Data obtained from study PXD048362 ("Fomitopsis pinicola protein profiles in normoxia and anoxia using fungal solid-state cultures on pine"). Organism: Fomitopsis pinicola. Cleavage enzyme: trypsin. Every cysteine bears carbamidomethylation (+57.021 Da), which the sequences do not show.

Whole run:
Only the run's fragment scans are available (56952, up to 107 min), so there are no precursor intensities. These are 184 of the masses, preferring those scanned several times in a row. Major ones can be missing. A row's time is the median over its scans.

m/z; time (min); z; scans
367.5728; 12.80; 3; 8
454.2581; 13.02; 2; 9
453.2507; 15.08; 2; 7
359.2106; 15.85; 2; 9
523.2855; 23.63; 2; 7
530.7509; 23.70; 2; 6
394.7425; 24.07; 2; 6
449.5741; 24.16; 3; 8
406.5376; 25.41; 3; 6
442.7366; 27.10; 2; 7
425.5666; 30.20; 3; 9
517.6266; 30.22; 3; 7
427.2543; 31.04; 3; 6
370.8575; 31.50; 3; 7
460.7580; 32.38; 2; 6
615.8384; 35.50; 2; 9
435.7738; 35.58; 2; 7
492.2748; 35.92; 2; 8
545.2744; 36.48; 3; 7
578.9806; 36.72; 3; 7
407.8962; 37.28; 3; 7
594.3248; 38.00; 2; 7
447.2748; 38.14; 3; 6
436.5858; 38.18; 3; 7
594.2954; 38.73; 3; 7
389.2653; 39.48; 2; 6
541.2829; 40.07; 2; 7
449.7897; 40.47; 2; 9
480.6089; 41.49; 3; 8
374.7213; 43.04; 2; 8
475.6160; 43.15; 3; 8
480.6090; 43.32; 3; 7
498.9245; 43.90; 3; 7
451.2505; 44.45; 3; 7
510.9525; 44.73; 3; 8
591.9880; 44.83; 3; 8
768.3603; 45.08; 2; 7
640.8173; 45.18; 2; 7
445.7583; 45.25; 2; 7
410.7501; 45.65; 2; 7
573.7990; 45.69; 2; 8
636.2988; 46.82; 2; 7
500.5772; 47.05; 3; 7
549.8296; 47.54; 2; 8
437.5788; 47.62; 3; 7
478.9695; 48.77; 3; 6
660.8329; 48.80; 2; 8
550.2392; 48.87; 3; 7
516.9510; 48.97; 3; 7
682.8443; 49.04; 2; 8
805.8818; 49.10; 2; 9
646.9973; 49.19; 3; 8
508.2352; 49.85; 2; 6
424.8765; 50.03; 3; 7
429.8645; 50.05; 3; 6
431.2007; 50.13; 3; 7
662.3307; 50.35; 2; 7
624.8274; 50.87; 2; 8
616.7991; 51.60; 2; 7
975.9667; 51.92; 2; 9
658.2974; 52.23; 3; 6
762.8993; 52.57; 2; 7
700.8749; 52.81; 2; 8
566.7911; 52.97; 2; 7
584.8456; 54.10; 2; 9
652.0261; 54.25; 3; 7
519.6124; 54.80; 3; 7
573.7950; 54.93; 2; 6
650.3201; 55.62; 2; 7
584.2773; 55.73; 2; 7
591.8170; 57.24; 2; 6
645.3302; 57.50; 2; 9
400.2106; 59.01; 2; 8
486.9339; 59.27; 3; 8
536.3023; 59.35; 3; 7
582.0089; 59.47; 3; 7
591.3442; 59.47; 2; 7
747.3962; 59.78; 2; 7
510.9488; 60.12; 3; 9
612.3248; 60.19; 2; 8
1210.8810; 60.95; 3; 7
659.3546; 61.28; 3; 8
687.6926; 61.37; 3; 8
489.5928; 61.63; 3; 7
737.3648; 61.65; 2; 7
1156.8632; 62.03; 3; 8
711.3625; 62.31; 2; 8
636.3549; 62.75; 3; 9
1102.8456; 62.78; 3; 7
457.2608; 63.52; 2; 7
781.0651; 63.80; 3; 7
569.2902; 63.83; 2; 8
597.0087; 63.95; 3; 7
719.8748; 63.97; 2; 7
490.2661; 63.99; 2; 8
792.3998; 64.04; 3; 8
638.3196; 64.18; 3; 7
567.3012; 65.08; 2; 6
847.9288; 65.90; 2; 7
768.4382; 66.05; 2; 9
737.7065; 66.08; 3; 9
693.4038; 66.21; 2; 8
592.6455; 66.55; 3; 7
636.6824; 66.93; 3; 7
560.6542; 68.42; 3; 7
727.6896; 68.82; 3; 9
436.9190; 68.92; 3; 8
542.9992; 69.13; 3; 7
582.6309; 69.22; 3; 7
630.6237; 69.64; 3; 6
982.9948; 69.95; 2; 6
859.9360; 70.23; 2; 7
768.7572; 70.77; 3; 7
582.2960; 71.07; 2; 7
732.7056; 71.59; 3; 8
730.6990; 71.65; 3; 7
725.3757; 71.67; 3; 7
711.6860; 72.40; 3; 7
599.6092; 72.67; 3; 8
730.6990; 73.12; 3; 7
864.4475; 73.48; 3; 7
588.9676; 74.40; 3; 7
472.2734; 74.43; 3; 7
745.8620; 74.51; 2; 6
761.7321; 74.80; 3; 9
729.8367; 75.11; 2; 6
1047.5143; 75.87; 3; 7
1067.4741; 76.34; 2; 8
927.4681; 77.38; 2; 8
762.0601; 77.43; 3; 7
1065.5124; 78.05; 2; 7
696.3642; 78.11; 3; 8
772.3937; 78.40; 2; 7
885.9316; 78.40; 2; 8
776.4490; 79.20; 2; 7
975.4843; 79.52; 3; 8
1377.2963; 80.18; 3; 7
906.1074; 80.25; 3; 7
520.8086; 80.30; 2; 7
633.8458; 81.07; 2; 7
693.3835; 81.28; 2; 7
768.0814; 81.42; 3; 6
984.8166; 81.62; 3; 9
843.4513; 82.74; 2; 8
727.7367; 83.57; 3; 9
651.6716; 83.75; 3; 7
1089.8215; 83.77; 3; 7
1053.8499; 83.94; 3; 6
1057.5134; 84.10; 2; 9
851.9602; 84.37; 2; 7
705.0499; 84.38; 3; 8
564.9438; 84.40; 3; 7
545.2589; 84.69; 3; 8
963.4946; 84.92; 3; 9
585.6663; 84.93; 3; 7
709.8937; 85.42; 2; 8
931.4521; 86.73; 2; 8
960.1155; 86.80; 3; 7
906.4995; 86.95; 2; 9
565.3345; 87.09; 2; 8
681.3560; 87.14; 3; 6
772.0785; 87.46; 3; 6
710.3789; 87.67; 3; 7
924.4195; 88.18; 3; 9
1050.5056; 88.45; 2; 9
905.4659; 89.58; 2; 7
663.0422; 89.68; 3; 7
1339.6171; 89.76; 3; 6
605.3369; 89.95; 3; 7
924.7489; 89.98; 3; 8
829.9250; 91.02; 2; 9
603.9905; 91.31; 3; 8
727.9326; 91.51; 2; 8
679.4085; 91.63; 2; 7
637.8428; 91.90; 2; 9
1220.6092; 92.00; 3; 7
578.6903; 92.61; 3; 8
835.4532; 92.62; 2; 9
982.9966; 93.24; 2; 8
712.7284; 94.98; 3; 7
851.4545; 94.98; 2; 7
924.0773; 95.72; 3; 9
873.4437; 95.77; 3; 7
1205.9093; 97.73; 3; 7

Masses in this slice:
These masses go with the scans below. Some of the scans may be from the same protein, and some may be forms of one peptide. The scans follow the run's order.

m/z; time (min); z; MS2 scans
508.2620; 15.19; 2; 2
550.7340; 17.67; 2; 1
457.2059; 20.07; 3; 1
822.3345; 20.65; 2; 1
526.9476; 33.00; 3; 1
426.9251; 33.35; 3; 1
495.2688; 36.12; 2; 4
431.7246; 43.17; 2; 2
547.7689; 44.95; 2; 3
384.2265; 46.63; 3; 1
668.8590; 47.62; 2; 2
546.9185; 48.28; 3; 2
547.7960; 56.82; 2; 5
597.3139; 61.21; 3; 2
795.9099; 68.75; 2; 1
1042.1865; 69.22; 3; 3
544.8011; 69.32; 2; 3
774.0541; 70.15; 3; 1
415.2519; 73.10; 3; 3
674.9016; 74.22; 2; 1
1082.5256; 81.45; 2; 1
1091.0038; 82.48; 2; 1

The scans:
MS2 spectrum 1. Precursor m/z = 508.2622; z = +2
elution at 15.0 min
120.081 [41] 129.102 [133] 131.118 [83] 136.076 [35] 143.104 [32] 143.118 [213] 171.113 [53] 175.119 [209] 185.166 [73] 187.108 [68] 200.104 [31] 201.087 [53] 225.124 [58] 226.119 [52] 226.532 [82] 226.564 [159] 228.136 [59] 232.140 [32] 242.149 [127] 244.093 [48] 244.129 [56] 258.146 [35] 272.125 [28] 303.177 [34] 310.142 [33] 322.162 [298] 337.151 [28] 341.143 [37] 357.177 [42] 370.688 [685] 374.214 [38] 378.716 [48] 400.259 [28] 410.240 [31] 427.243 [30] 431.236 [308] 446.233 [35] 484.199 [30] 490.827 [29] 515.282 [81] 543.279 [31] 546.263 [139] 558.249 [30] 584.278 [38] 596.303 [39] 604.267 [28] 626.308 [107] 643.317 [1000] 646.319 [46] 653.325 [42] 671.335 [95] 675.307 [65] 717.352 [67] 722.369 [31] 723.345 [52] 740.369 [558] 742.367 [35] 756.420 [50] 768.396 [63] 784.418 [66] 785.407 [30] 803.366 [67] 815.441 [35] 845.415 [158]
Ranked matches:
- AVGAAAEAAER (confidence 0.85)
- something unlisted (confidence 0.15)
From: Helicase ATP-binding domain-containing protein (DAEQUDRAFT_356463, A0A165TRC8, Daedalea quercina)
Assigned peaks: y1 = 175.119, y4 = 446.233, y6 = 646.319, y7 = 717.352, y9 = 845.415, b2 = 171.113, b3 = 228.136, y5-NH3 = 558.249, a2 = 143.118

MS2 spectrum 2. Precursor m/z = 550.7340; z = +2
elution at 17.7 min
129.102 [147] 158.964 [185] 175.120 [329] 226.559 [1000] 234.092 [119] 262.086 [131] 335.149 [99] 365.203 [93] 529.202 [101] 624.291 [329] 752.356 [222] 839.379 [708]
Ranked matches:
- TCSQAAFCR (confidence 0.98)
From: Glucosidase II subunit alpha (FOMPIDRAFT_158335, S8ECS5, Fomitopsis schrenkii)
Assigned peaks: y1 = 175.120, y2 = 335.149, y5 = 624.291, y6 = 752.356, y7 = 839.379, b2 = 262.086, a2 = 234.092

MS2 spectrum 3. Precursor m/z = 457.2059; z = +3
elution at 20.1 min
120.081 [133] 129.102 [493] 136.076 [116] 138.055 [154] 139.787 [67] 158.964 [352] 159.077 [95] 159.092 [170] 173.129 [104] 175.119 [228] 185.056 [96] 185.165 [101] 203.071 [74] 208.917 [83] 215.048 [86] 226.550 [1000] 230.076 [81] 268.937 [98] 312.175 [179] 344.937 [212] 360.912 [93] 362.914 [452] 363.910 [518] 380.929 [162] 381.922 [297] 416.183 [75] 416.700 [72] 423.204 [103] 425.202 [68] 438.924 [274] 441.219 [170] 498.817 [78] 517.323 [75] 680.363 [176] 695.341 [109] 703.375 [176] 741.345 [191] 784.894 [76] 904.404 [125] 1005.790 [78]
Ranked matches:
- DNVHYGGWEHR (confidence 0.99)
From: Glucosidase II subunit alpha (FOMPIDRAFT_158335, S8ECS5, Fomitopsis schrenkii)
Assigned peaks: y1 = 175.119, y2 = 312.175, y3 = 441.219, y6 = 741.345, y7 = 904.404, b2 = 230.076, y3-H2O = 423.204, Y immonium = 136.076, W immonium = 159.092

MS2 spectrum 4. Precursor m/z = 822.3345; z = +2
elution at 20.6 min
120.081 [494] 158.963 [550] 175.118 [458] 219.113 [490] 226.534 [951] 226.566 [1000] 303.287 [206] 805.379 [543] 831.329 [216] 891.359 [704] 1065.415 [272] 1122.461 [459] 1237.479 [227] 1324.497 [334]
Ranked matches:
- FATSDGSSPACDTGDR (confidence 0.90)
From: Alpha-amylase (FOMPIDRAFT_144421, S8DMF8, Fomitopsis schrenkii)
Assigned peaks: y1 = 175.118, y8 = 891.359, y10 = 1065.415, y11 = 1122.461, y12 = 1237.479, y13 = 1324.497, b2 = 219.113, F immonium = 120.081

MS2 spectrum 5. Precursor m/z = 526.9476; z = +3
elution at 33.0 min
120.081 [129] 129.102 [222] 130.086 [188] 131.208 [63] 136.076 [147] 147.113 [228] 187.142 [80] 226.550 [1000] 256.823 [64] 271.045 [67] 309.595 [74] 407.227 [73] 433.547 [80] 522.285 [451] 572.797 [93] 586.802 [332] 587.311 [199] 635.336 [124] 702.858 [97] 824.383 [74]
Ranked matches:
- RREPYLLDEPYK (confidence 0.90)
From: Glucosidase II subunit alpha (FOMPIDRAFT_158335, S8ECS5, Fomitopsis schrenkii)
Assigned peaks: y1 = 147.113, y3 = 407.227, b8^2 = 522.285, b9^2 = 586.802, b10^2 = 635.336, y1-H2O = 129.102, y1-NH3 = 130.086, y11-H2O^2 = 702.858, Y immonium = 136.076

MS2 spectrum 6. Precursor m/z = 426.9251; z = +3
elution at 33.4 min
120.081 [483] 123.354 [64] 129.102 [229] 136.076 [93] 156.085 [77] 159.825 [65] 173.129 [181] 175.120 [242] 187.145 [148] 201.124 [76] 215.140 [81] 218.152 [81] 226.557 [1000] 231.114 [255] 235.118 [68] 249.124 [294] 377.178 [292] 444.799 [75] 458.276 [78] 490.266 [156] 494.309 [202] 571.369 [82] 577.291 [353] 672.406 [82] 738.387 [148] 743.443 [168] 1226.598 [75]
Ranked matches:
- KMVVIVDPHLK (confidence 0.80)
- something unlisted (confidence 0.20)
From: Glucosidase II subunit alpha (FOMPIDRAFT_158335, S8ECS5, Fomitopsis schrenkii), if the peptide is right
Assigned peaks: y4 = 494.309, b4 = 458.276, b5 = 571.369, y1-H2O = 129.102

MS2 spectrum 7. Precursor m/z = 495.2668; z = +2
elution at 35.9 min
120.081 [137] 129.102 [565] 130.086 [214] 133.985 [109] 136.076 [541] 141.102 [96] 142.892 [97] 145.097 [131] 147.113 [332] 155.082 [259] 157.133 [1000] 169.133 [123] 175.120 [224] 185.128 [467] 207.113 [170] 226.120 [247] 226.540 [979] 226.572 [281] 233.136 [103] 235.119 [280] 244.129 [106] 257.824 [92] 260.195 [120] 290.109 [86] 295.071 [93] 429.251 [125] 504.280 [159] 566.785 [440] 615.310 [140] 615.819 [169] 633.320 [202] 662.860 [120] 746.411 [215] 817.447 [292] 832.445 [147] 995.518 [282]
Ranked matches:
- ATALESLER (confidence 0.99)
From: Uncharacterized protein (FOMPIDRAFT_50119, S8DTY1, Fomitopsis schrenkii)
Assigned peaks: y1 = 175.120, y4 = 504.280, y5 = 633.320, y6 = 746.411, y7 = 817.447, b3 = 244.129, y5-H2O = 615.310, b2-H2O = 155.082, b3-H2O = 226.120, a2 = 145.097

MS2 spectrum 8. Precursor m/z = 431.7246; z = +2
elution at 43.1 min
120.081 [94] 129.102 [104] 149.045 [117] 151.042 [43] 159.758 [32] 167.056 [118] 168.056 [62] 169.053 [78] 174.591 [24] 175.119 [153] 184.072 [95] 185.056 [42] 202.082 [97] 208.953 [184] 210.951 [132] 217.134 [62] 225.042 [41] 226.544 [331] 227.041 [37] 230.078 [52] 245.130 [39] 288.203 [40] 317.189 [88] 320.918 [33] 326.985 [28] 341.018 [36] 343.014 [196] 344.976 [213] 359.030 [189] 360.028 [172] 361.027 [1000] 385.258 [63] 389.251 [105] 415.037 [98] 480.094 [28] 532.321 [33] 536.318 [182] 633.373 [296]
Ranked matches:
- NDPFTLR (confidence 0.99)
From: Glucosidase II subunit alpha (FOMPIDRAFT_158335, S8ECS5, Fomitopsis schrenkii)
Assigned peaks: y1 = 175.119, y2 = 288.203, y3 = 389.251, y4 = 536.318, y5 = 633.373, y5^2 = 317.189, b2 = 230.078, a2 = 202.082, F immonium = 120.081

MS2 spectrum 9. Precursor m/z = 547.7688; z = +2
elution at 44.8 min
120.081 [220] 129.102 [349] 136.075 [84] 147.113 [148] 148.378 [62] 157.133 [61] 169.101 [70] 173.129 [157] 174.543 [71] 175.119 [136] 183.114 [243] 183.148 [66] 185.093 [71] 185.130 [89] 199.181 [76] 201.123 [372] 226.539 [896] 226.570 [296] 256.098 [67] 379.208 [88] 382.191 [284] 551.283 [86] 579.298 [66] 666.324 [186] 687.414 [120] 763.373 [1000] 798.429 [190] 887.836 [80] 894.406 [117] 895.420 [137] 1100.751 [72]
Ranked matches:
- VTMPSAEFGR (confidence 0.99)
From: DNA sliding clamp PCNA (FOMPIDRAFT_1168664, S8DW16, Fomitopsis schrenkii)
Assigned peaks: y1 = 175.119, y3 = 379.208, y6 = 666.324, y7 = 763.373, y7^2 = 382.191, y8 = 894.406, b2 = 201.123, b2-H2O = 183.114, a2 = 173.129, int PS = 185.093, F immonium = 120.081

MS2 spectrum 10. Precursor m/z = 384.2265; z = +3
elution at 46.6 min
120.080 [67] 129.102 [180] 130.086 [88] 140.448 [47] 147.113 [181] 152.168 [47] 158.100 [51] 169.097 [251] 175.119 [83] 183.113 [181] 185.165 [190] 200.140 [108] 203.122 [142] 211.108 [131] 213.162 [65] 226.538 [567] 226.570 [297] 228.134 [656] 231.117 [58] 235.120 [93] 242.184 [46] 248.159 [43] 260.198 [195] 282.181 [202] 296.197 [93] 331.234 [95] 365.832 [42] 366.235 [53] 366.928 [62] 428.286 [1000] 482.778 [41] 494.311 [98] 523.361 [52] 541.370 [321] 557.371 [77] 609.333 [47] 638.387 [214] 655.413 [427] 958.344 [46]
Ranked matches:
- MVVIVDPHLK (confidence 0.85)
- something unlisted (confidence 0.15)
From: Glucosidase II subunit alpha (FOMPIDRAFT_158335, S8ECS5, Fomitopsis schrenkii)
Assigned peaks: y1 = 147.113, y2 = 260.198, y4 = 494.311, y5 = 609.333, b2 = 231.117, y1-H2O = 129.102, y1-NH3 = 130.086, a2 = 203.122

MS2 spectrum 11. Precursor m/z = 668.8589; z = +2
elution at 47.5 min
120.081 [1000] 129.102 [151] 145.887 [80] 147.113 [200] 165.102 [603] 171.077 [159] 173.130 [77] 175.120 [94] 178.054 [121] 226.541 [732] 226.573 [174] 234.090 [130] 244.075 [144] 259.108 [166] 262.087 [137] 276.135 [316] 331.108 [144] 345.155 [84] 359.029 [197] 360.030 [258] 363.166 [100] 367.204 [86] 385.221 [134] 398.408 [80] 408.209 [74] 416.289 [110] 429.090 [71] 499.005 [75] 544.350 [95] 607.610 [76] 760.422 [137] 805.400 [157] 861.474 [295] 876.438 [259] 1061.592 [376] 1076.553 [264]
Ranked matches:
- FQSITTDQGLVK (confidence 0.99)
From: Alpha-amylase (FOMPIDRAFT_144421, S8DMF8, Fomitopsis schrenkii)
Assigned peaks: y1 = 147.113, y4 = 416.289, y5 = 544.350, y7 = 760.422, y8 = 861.474, y10 = 1061.592, b2 = 276.135, b3 = 363.166, y1-H2O = 129.102, b2-NH3 = 259.108, b3-H2O = 345.155, F immonium = 120.081

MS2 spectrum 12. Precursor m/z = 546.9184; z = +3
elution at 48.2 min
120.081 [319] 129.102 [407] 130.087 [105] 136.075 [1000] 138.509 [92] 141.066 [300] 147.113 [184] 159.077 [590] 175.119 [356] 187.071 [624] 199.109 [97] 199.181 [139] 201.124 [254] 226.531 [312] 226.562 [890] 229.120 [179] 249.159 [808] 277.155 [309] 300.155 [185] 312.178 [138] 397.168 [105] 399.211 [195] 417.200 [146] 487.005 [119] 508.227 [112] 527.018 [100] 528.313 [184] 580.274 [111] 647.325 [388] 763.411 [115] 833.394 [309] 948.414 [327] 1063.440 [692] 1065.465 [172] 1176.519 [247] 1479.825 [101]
Ranked matches:
- GELYLDDGETFSHR (confidence 0.99)
From: Glucosidase II subunit alpha (FOMPIDRAFT_158335, S8ECS5, Fomitopsis schrenkii)
Assigned peaks: y1 = 175.119, y2 = 312.178, y3 = 399.211, y5 = 647.325, y7 = 833.394, y7^2 = 417.200, y8 = 948.414, y9 = 1063.440, y10 = 1176.519, b2 = 187.071, b3 = 300.155, a2 = 159.077, int LD-CO = 201.124, int LD = 229.120, int LY-CO = 249.159, int LY = 277.155, F immonium = 120.081, Y immonium = 136.075

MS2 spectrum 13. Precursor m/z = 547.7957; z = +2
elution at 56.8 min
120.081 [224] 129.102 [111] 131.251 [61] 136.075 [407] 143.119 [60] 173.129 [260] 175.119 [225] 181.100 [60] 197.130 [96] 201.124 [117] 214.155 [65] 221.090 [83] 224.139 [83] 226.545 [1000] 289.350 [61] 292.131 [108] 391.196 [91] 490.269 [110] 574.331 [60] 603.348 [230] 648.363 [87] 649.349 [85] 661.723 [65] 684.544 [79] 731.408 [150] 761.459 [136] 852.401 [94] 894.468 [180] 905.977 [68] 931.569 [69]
Ranked matches:
- SIYQLVTDR (confidence 0.99)
From: Alpha-amylase (FOMPIDRAFT_144421, S8DMF8, Fomitopsis schrenkii)
Assigned peaks: y1 = 175.119, y3 = 391.196, y4 = 490.269, y5 = 603.348, y6 = 731.408, y7 = 894.468, b2 = 201.124, a2 = 173.129, Y immonium = 136.075

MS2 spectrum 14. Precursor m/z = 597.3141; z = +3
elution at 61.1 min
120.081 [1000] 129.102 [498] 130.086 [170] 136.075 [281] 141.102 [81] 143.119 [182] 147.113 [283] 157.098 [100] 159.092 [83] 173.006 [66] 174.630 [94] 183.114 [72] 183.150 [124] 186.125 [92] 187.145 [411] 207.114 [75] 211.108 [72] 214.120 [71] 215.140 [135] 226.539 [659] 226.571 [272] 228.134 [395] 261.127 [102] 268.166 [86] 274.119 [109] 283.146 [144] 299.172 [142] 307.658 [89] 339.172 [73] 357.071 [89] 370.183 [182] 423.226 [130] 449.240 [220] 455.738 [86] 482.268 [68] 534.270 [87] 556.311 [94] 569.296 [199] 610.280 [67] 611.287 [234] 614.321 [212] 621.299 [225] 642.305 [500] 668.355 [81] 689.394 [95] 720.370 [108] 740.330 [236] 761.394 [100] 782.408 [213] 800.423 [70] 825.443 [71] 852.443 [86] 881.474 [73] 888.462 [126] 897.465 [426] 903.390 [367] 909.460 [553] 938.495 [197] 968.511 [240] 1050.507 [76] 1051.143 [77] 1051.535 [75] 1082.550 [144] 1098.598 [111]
Ranked matches:
- CDRPIPLGVNVSSFTK (confidence 0.99)
From: DNA sliding clamp PCNA (FOMPIDRAFT_1168664, S8DW16, Fomitopsis schrenkii)
Assigned peaks: y1 = 147.113, y4 = 482.268, y5 = 569.296, y6 = 668.355, y7 = 782.408, y8 = 881.474, y9 = 938.495, b5 = 642.305, b6^2 = 370.183, b7 = 852.443, b8 = 909.460, y1-H2O = 129.102, y1-NH3 = 130.086, int PLG = 268.166, F immonium = 120.081
Probably mixed in: GSFYEGMFEK (2+), giving y3 = 423.226, y5 = 611.287, y6 = 740.330, y7 = 903.390

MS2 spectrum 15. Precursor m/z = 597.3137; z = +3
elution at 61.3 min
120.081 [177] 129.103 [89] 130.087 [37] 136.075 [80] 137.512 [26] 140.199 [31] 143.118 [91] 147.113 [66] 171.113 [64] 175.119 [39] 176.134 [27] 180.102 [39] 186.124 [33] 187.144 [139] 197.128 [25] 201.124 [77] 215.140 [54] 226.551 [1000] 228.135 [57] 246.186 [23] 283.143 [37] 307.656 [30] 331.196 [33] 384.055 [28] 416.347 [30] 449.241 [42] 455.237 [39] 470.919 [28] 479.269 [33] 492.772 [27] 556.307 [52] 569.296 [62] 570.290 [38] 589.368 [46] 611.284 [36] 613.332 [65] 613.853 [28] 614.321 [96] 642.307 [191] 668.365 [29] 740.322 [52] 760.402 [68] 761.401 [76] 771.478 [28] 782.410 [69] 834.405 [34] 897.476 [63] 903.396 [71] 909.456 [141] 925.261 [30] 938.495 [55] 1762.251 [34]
Same precursor as scan 14 and at about the same time. The peaks in common include that scan's b5, b8, y1, y5, y6, y7 and y9.
Ranked matches:
- CDRPIPLGVNVSSFTK (confidence 0.90)
From: DNA sliding clamp PCNA (FOMPIDRAFT_1168664, S8DW16, Fomitopsis schrenkii)
Assigned peaks: y1 = 147.113, y5 = 569.296, y6 = 668.365, y7 = 782.410, y9 = 938.495, b5 = 642.307, b8 = 909.456, b8^2 = 455.237, y1-H2O = 129.103, y1-NH3 = 130.087, F immonium = 120.081

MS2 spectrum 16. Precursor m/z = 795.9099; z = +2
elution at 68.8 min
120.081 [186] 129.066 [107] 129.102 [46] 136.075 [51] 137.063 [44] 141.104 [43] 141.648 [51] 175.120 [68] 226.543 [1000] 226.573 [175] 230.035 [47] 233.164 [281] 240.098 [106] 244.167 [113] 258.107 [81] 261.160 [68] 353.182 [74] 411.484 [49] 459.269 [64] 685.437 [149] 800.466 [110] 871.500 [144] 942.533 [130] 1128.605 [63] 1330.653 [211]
Ranked matches:
- FISDGEAAN(deam)GNILLR (confidence 0.98)
From: DNA sliding clamp PCNA (FOMPIDRAFT_1168664, S8DW16, Fomitopsis schrenkii)
Assigned peaks: y1 = 175.120, y6 = 685.437, y7 = 800.466, y8 = 871.500, y9 = 942.533, y11 = 1128.605, y13 = 1330.653, b2 = 261.160, a2 = 233.164, int GEA-H2O = 240.098, int GEA = 258.107, F immonium = 120.081

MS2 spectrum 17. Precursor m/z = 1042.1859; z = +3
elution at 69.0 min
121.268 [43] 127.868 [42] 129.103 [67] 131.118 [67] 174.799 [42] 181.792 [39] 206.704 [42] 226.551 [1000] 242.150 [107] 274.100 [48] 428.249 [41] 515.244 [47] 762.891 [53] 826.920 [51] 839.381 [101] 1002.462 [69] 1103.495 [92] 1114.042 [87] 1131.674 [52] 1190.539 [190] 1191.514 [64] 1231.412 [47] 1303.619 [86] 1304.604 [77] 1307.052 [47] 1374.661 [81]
Ranked matches:
- IQSADLAAQKPGEAVDGVALSTYSSANDFAK (confidence 0.90)
From: Glucosidase II subunit alpha (FOMPIDRAFT_158335, S8ECS5, Fomitopsis schrenkii)
Assigned peaks: y8 = 839.381, y9 = 1002.462, y10 = 1103.495, y11 = 1190.539, y12 = 1303.619, y13 = 1374.661, y22^2 = 1114.042, b2 = 242.150, b5 = 515.244, y1-H2O = 129.103

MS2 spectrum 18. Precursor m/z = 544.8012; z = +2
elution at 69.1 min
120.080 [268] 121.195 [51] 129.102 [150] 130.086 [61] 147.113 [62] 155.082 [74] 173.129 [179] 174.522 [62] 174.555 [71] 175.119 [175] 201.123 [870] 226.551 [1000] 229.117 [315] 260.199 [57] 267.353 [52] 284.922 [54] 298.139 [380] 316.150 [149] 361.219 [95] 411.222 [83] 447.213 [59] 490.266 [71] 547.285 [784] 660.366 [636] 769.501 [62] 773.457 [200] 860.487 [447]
Ranked matches:
- DLSLLGESVR (confidence 0.99)
From: DNA sliding clamp PCNA (FOMPIDRAFT_1168664, S8DW16, Fomitopsis schrenkii)
Assigned peaks: y1 = 175.119, y3 = 361.219, y4 = 490.266, y5 = 547.285, y6 = 660.366, y7 = 773.457, y8 = 860.487, b2 = 229.117, b3 = 316.150, b3-H2O = 298.139, b4-H2O = 411.222, a2 = 201.123

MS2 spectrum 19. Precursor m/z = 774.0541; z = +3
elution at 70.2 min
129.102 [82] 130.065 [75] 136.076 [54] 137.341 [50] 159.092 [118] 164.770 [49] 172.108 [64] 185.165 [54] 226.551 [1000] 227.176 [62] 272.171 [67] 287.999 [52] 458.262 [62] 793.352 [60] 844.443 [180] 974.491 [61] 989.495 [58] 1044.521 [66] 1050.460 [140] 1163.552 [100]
Ranked matches:
- RYDEAASWALIAEPTTSPDVK (confidence 0.90)
From: Glucosidase II subunit alpha (FOMPIDRAFT_158335, S8ECS5, Fomitopsis schrenkii)
Assigned peaks: y4 = 458.262, y8 = 844.443, y10 = 1044.521, b7 = 793.352, b9 = 1050.460, b10 = 1163.552, y1-H2O = 129.102, Y immonium = 136.076, W immonium = 159.092

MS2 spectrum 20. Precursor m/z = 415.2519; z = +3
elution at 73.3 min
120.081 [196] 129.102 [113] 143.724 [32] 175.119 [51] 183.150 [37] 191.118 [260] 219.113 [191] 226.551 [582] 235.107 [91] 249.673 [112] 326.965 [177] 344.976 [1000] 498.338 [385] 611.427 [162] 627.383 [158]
Ranked matches: no peptide assigned

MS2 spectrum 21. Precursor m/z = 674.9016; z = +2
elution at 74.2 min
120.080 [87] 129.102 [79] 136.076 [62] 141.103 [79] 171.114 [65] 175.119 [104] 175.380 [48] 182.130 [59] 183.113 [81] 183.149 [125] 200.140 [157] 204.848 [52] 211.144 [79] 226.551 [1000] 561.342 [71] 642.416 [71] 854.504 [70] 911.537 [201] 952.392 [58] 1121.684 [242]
Ranked matches:
- QVPLGPDQLLLR (confidence 0.90)
From: Phospholipid-transporting ATPase (FOMPIDRAFT_80330, S8E5U1, Fomitopsis schrenkii)
Assigned peaks: y1 = 175.119, y7 = 854.504, y8 = 911.537, y10 = 1121.684, y10^2 = 561.342, a2 = 200.140

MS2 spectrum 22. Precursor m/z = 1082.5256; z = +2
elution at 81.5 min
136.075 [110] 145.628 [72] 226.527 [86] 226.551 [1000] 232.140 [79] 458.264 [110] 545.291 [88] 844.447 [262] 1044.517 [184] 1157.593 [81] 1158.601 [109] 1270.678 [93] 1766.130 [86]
Against scan 19, the neutral mass is about 156.10 Da lighter. The peaks in common include scan 19's y4, y8 and y10.
Ranked matches:
- YDEAASWALIAEPTTSPDVK (confidence 0.90)
From: Glucosidase II subunit alpha (FOMPIDRAFT_158335, S8ECS5, Fomitopsis schrenkii)
Assigned peaks: y4 = 458.264, y5 = 545.291, y8 = 844.447, y10 = 1044.517, y11 = 1157.593, y12 = 1270.678, Y immonium = 136.075, y11 13C = 1158.601

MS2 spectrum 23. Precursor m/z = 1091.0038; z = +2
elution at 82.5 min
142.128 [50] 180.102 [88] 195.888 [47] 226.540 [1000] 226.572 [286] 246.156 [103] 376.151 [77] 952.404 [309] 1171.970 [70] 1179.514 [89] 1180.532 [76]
Ranked matches:
- LM(ox)DIDVDALNIPDTDYDAR (confidence 0.60)
- something unlisted (confidence 0.40)
From: DNA sliding clamp PCNA (FOMPIDRAFT_1168664, S8DW16, Fomitopsis schrenkii), if the peptide is right
Assigned peaks: y2 = 246.156, y8 = 952.404, y10 = 1179.514, b3 = 376.151

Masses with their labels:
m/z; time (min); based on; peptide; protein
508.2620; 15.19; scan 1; AVGAAAEAAER; Helicase ATP-binding domain-containing protein (A0A165TRC8)
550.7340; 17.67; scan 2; TCSQAAFCR; Glucosidase II subunit alpha (S8ECS5)
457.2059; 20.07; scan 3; DNVHYGGWEHR; Glucosidase II subunit alpha (S8ECS5)
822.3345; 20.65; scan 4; FATSDGSSPACDTGDR; Alpha-amylase (S8DMF8)
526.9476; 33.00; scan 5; RREPYLLDEPYK; Glucosidase II subunit alpha (S8ECS5)
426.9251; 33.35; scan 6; KMVVIVDPHLK (uncertain); Glucosidase II subunit alpha (S8ECS5), if the peptide is right
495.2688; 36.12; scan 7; ATALESLER; Uncharacterized protein (S8DTY1)
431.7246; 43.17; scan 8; NDPFTLR; Glucosidase II subunit alpha (S8ECS5)
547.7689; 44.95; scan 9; VTMPSAEFGR; DNA sliding clamp PCNA (S8DW16)
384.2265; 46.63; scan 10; MVVIVDPHLK; Glucosidase II subunit alpha (S8ECS5)
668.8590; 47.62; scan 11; FQSITTDQGLVK; Alpha-amylase (S8DMF8)
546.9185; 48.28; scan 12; GELYLDDGETFSHR; Glucosidase II subunit alpha (S8ECS5)
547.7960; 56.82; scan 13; SIYQLVTDR; Alpha-amylase (S8DMF8)
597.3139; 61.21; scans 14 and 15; CDRPIPLGVNVSSFTK; DNA sliding clamp PCNA (S8DW16)
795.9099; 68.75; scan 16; FISDGEAAN(deam)GNILLR; DNA sliding clamp PCNA (S8DW16)
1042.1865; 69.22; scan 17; IQSADLAAQKPGEAVDGVALSTYSSANDFAK; Glucosidase II subunit alpha (S8ECS5)
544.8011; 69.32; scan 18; DLSLLGESVR; DNA sliding clamp PCNA (S8DW16)
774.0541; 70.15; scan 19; RYDEAASWALIAEPTTSPDVK; Glucosidase II subunit alpha (S8ECS5)
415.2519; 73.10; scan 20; not assigned; -
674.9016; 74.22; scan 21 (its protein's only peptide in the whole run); QVPLGPDQLLLR; Phospholipid-transporting ATPase (S8E5U1) (rests on one peptide)
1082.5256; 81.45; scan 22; YDEAASWALIAEPTTSPDVK; Glucosidase II subunit alpha (S8ECS5)
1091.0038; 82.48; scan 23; LM(ox)DIDVDALNIPDTDYDAR (uncertain); DNA sliding clamp PCNA (S8DW16), if the peptide is right

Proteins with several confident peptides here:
- Scans 2, 3, 5, 8, 10, 12, 17, 19 and 22: 9 peptides of Glucosidase II subunit alpha (FOMPIDRAFT_158335, S8ECS5, Fomitopsis schrenkii). These scans cover residues 26-34, 108-128, 444-453, 546-556, 670-681, 815-821, 832-845 and 865-895 of its 964 residues. Scan 6 may belong here too.
- Scans 4, 11 and 13: 3 peptides of Alpha-amylase (FOMPIDRAFT_144421, S8DMF8, Fomitopsis schrenkii). These scans cover residues 27-51 and 316-327 of its 593 residues.
- Scans 9, 14, 15, 16 and 18: 4 peptides of DNA sliding clamp PCNA (FOMPIDRAFT_1168664, S8DW16, Fomitopsis schrenkii). These scans cover residues 62-77, 137-146, 150-159 and 169-183 of its 366 residues. Scan 23 may belong here too.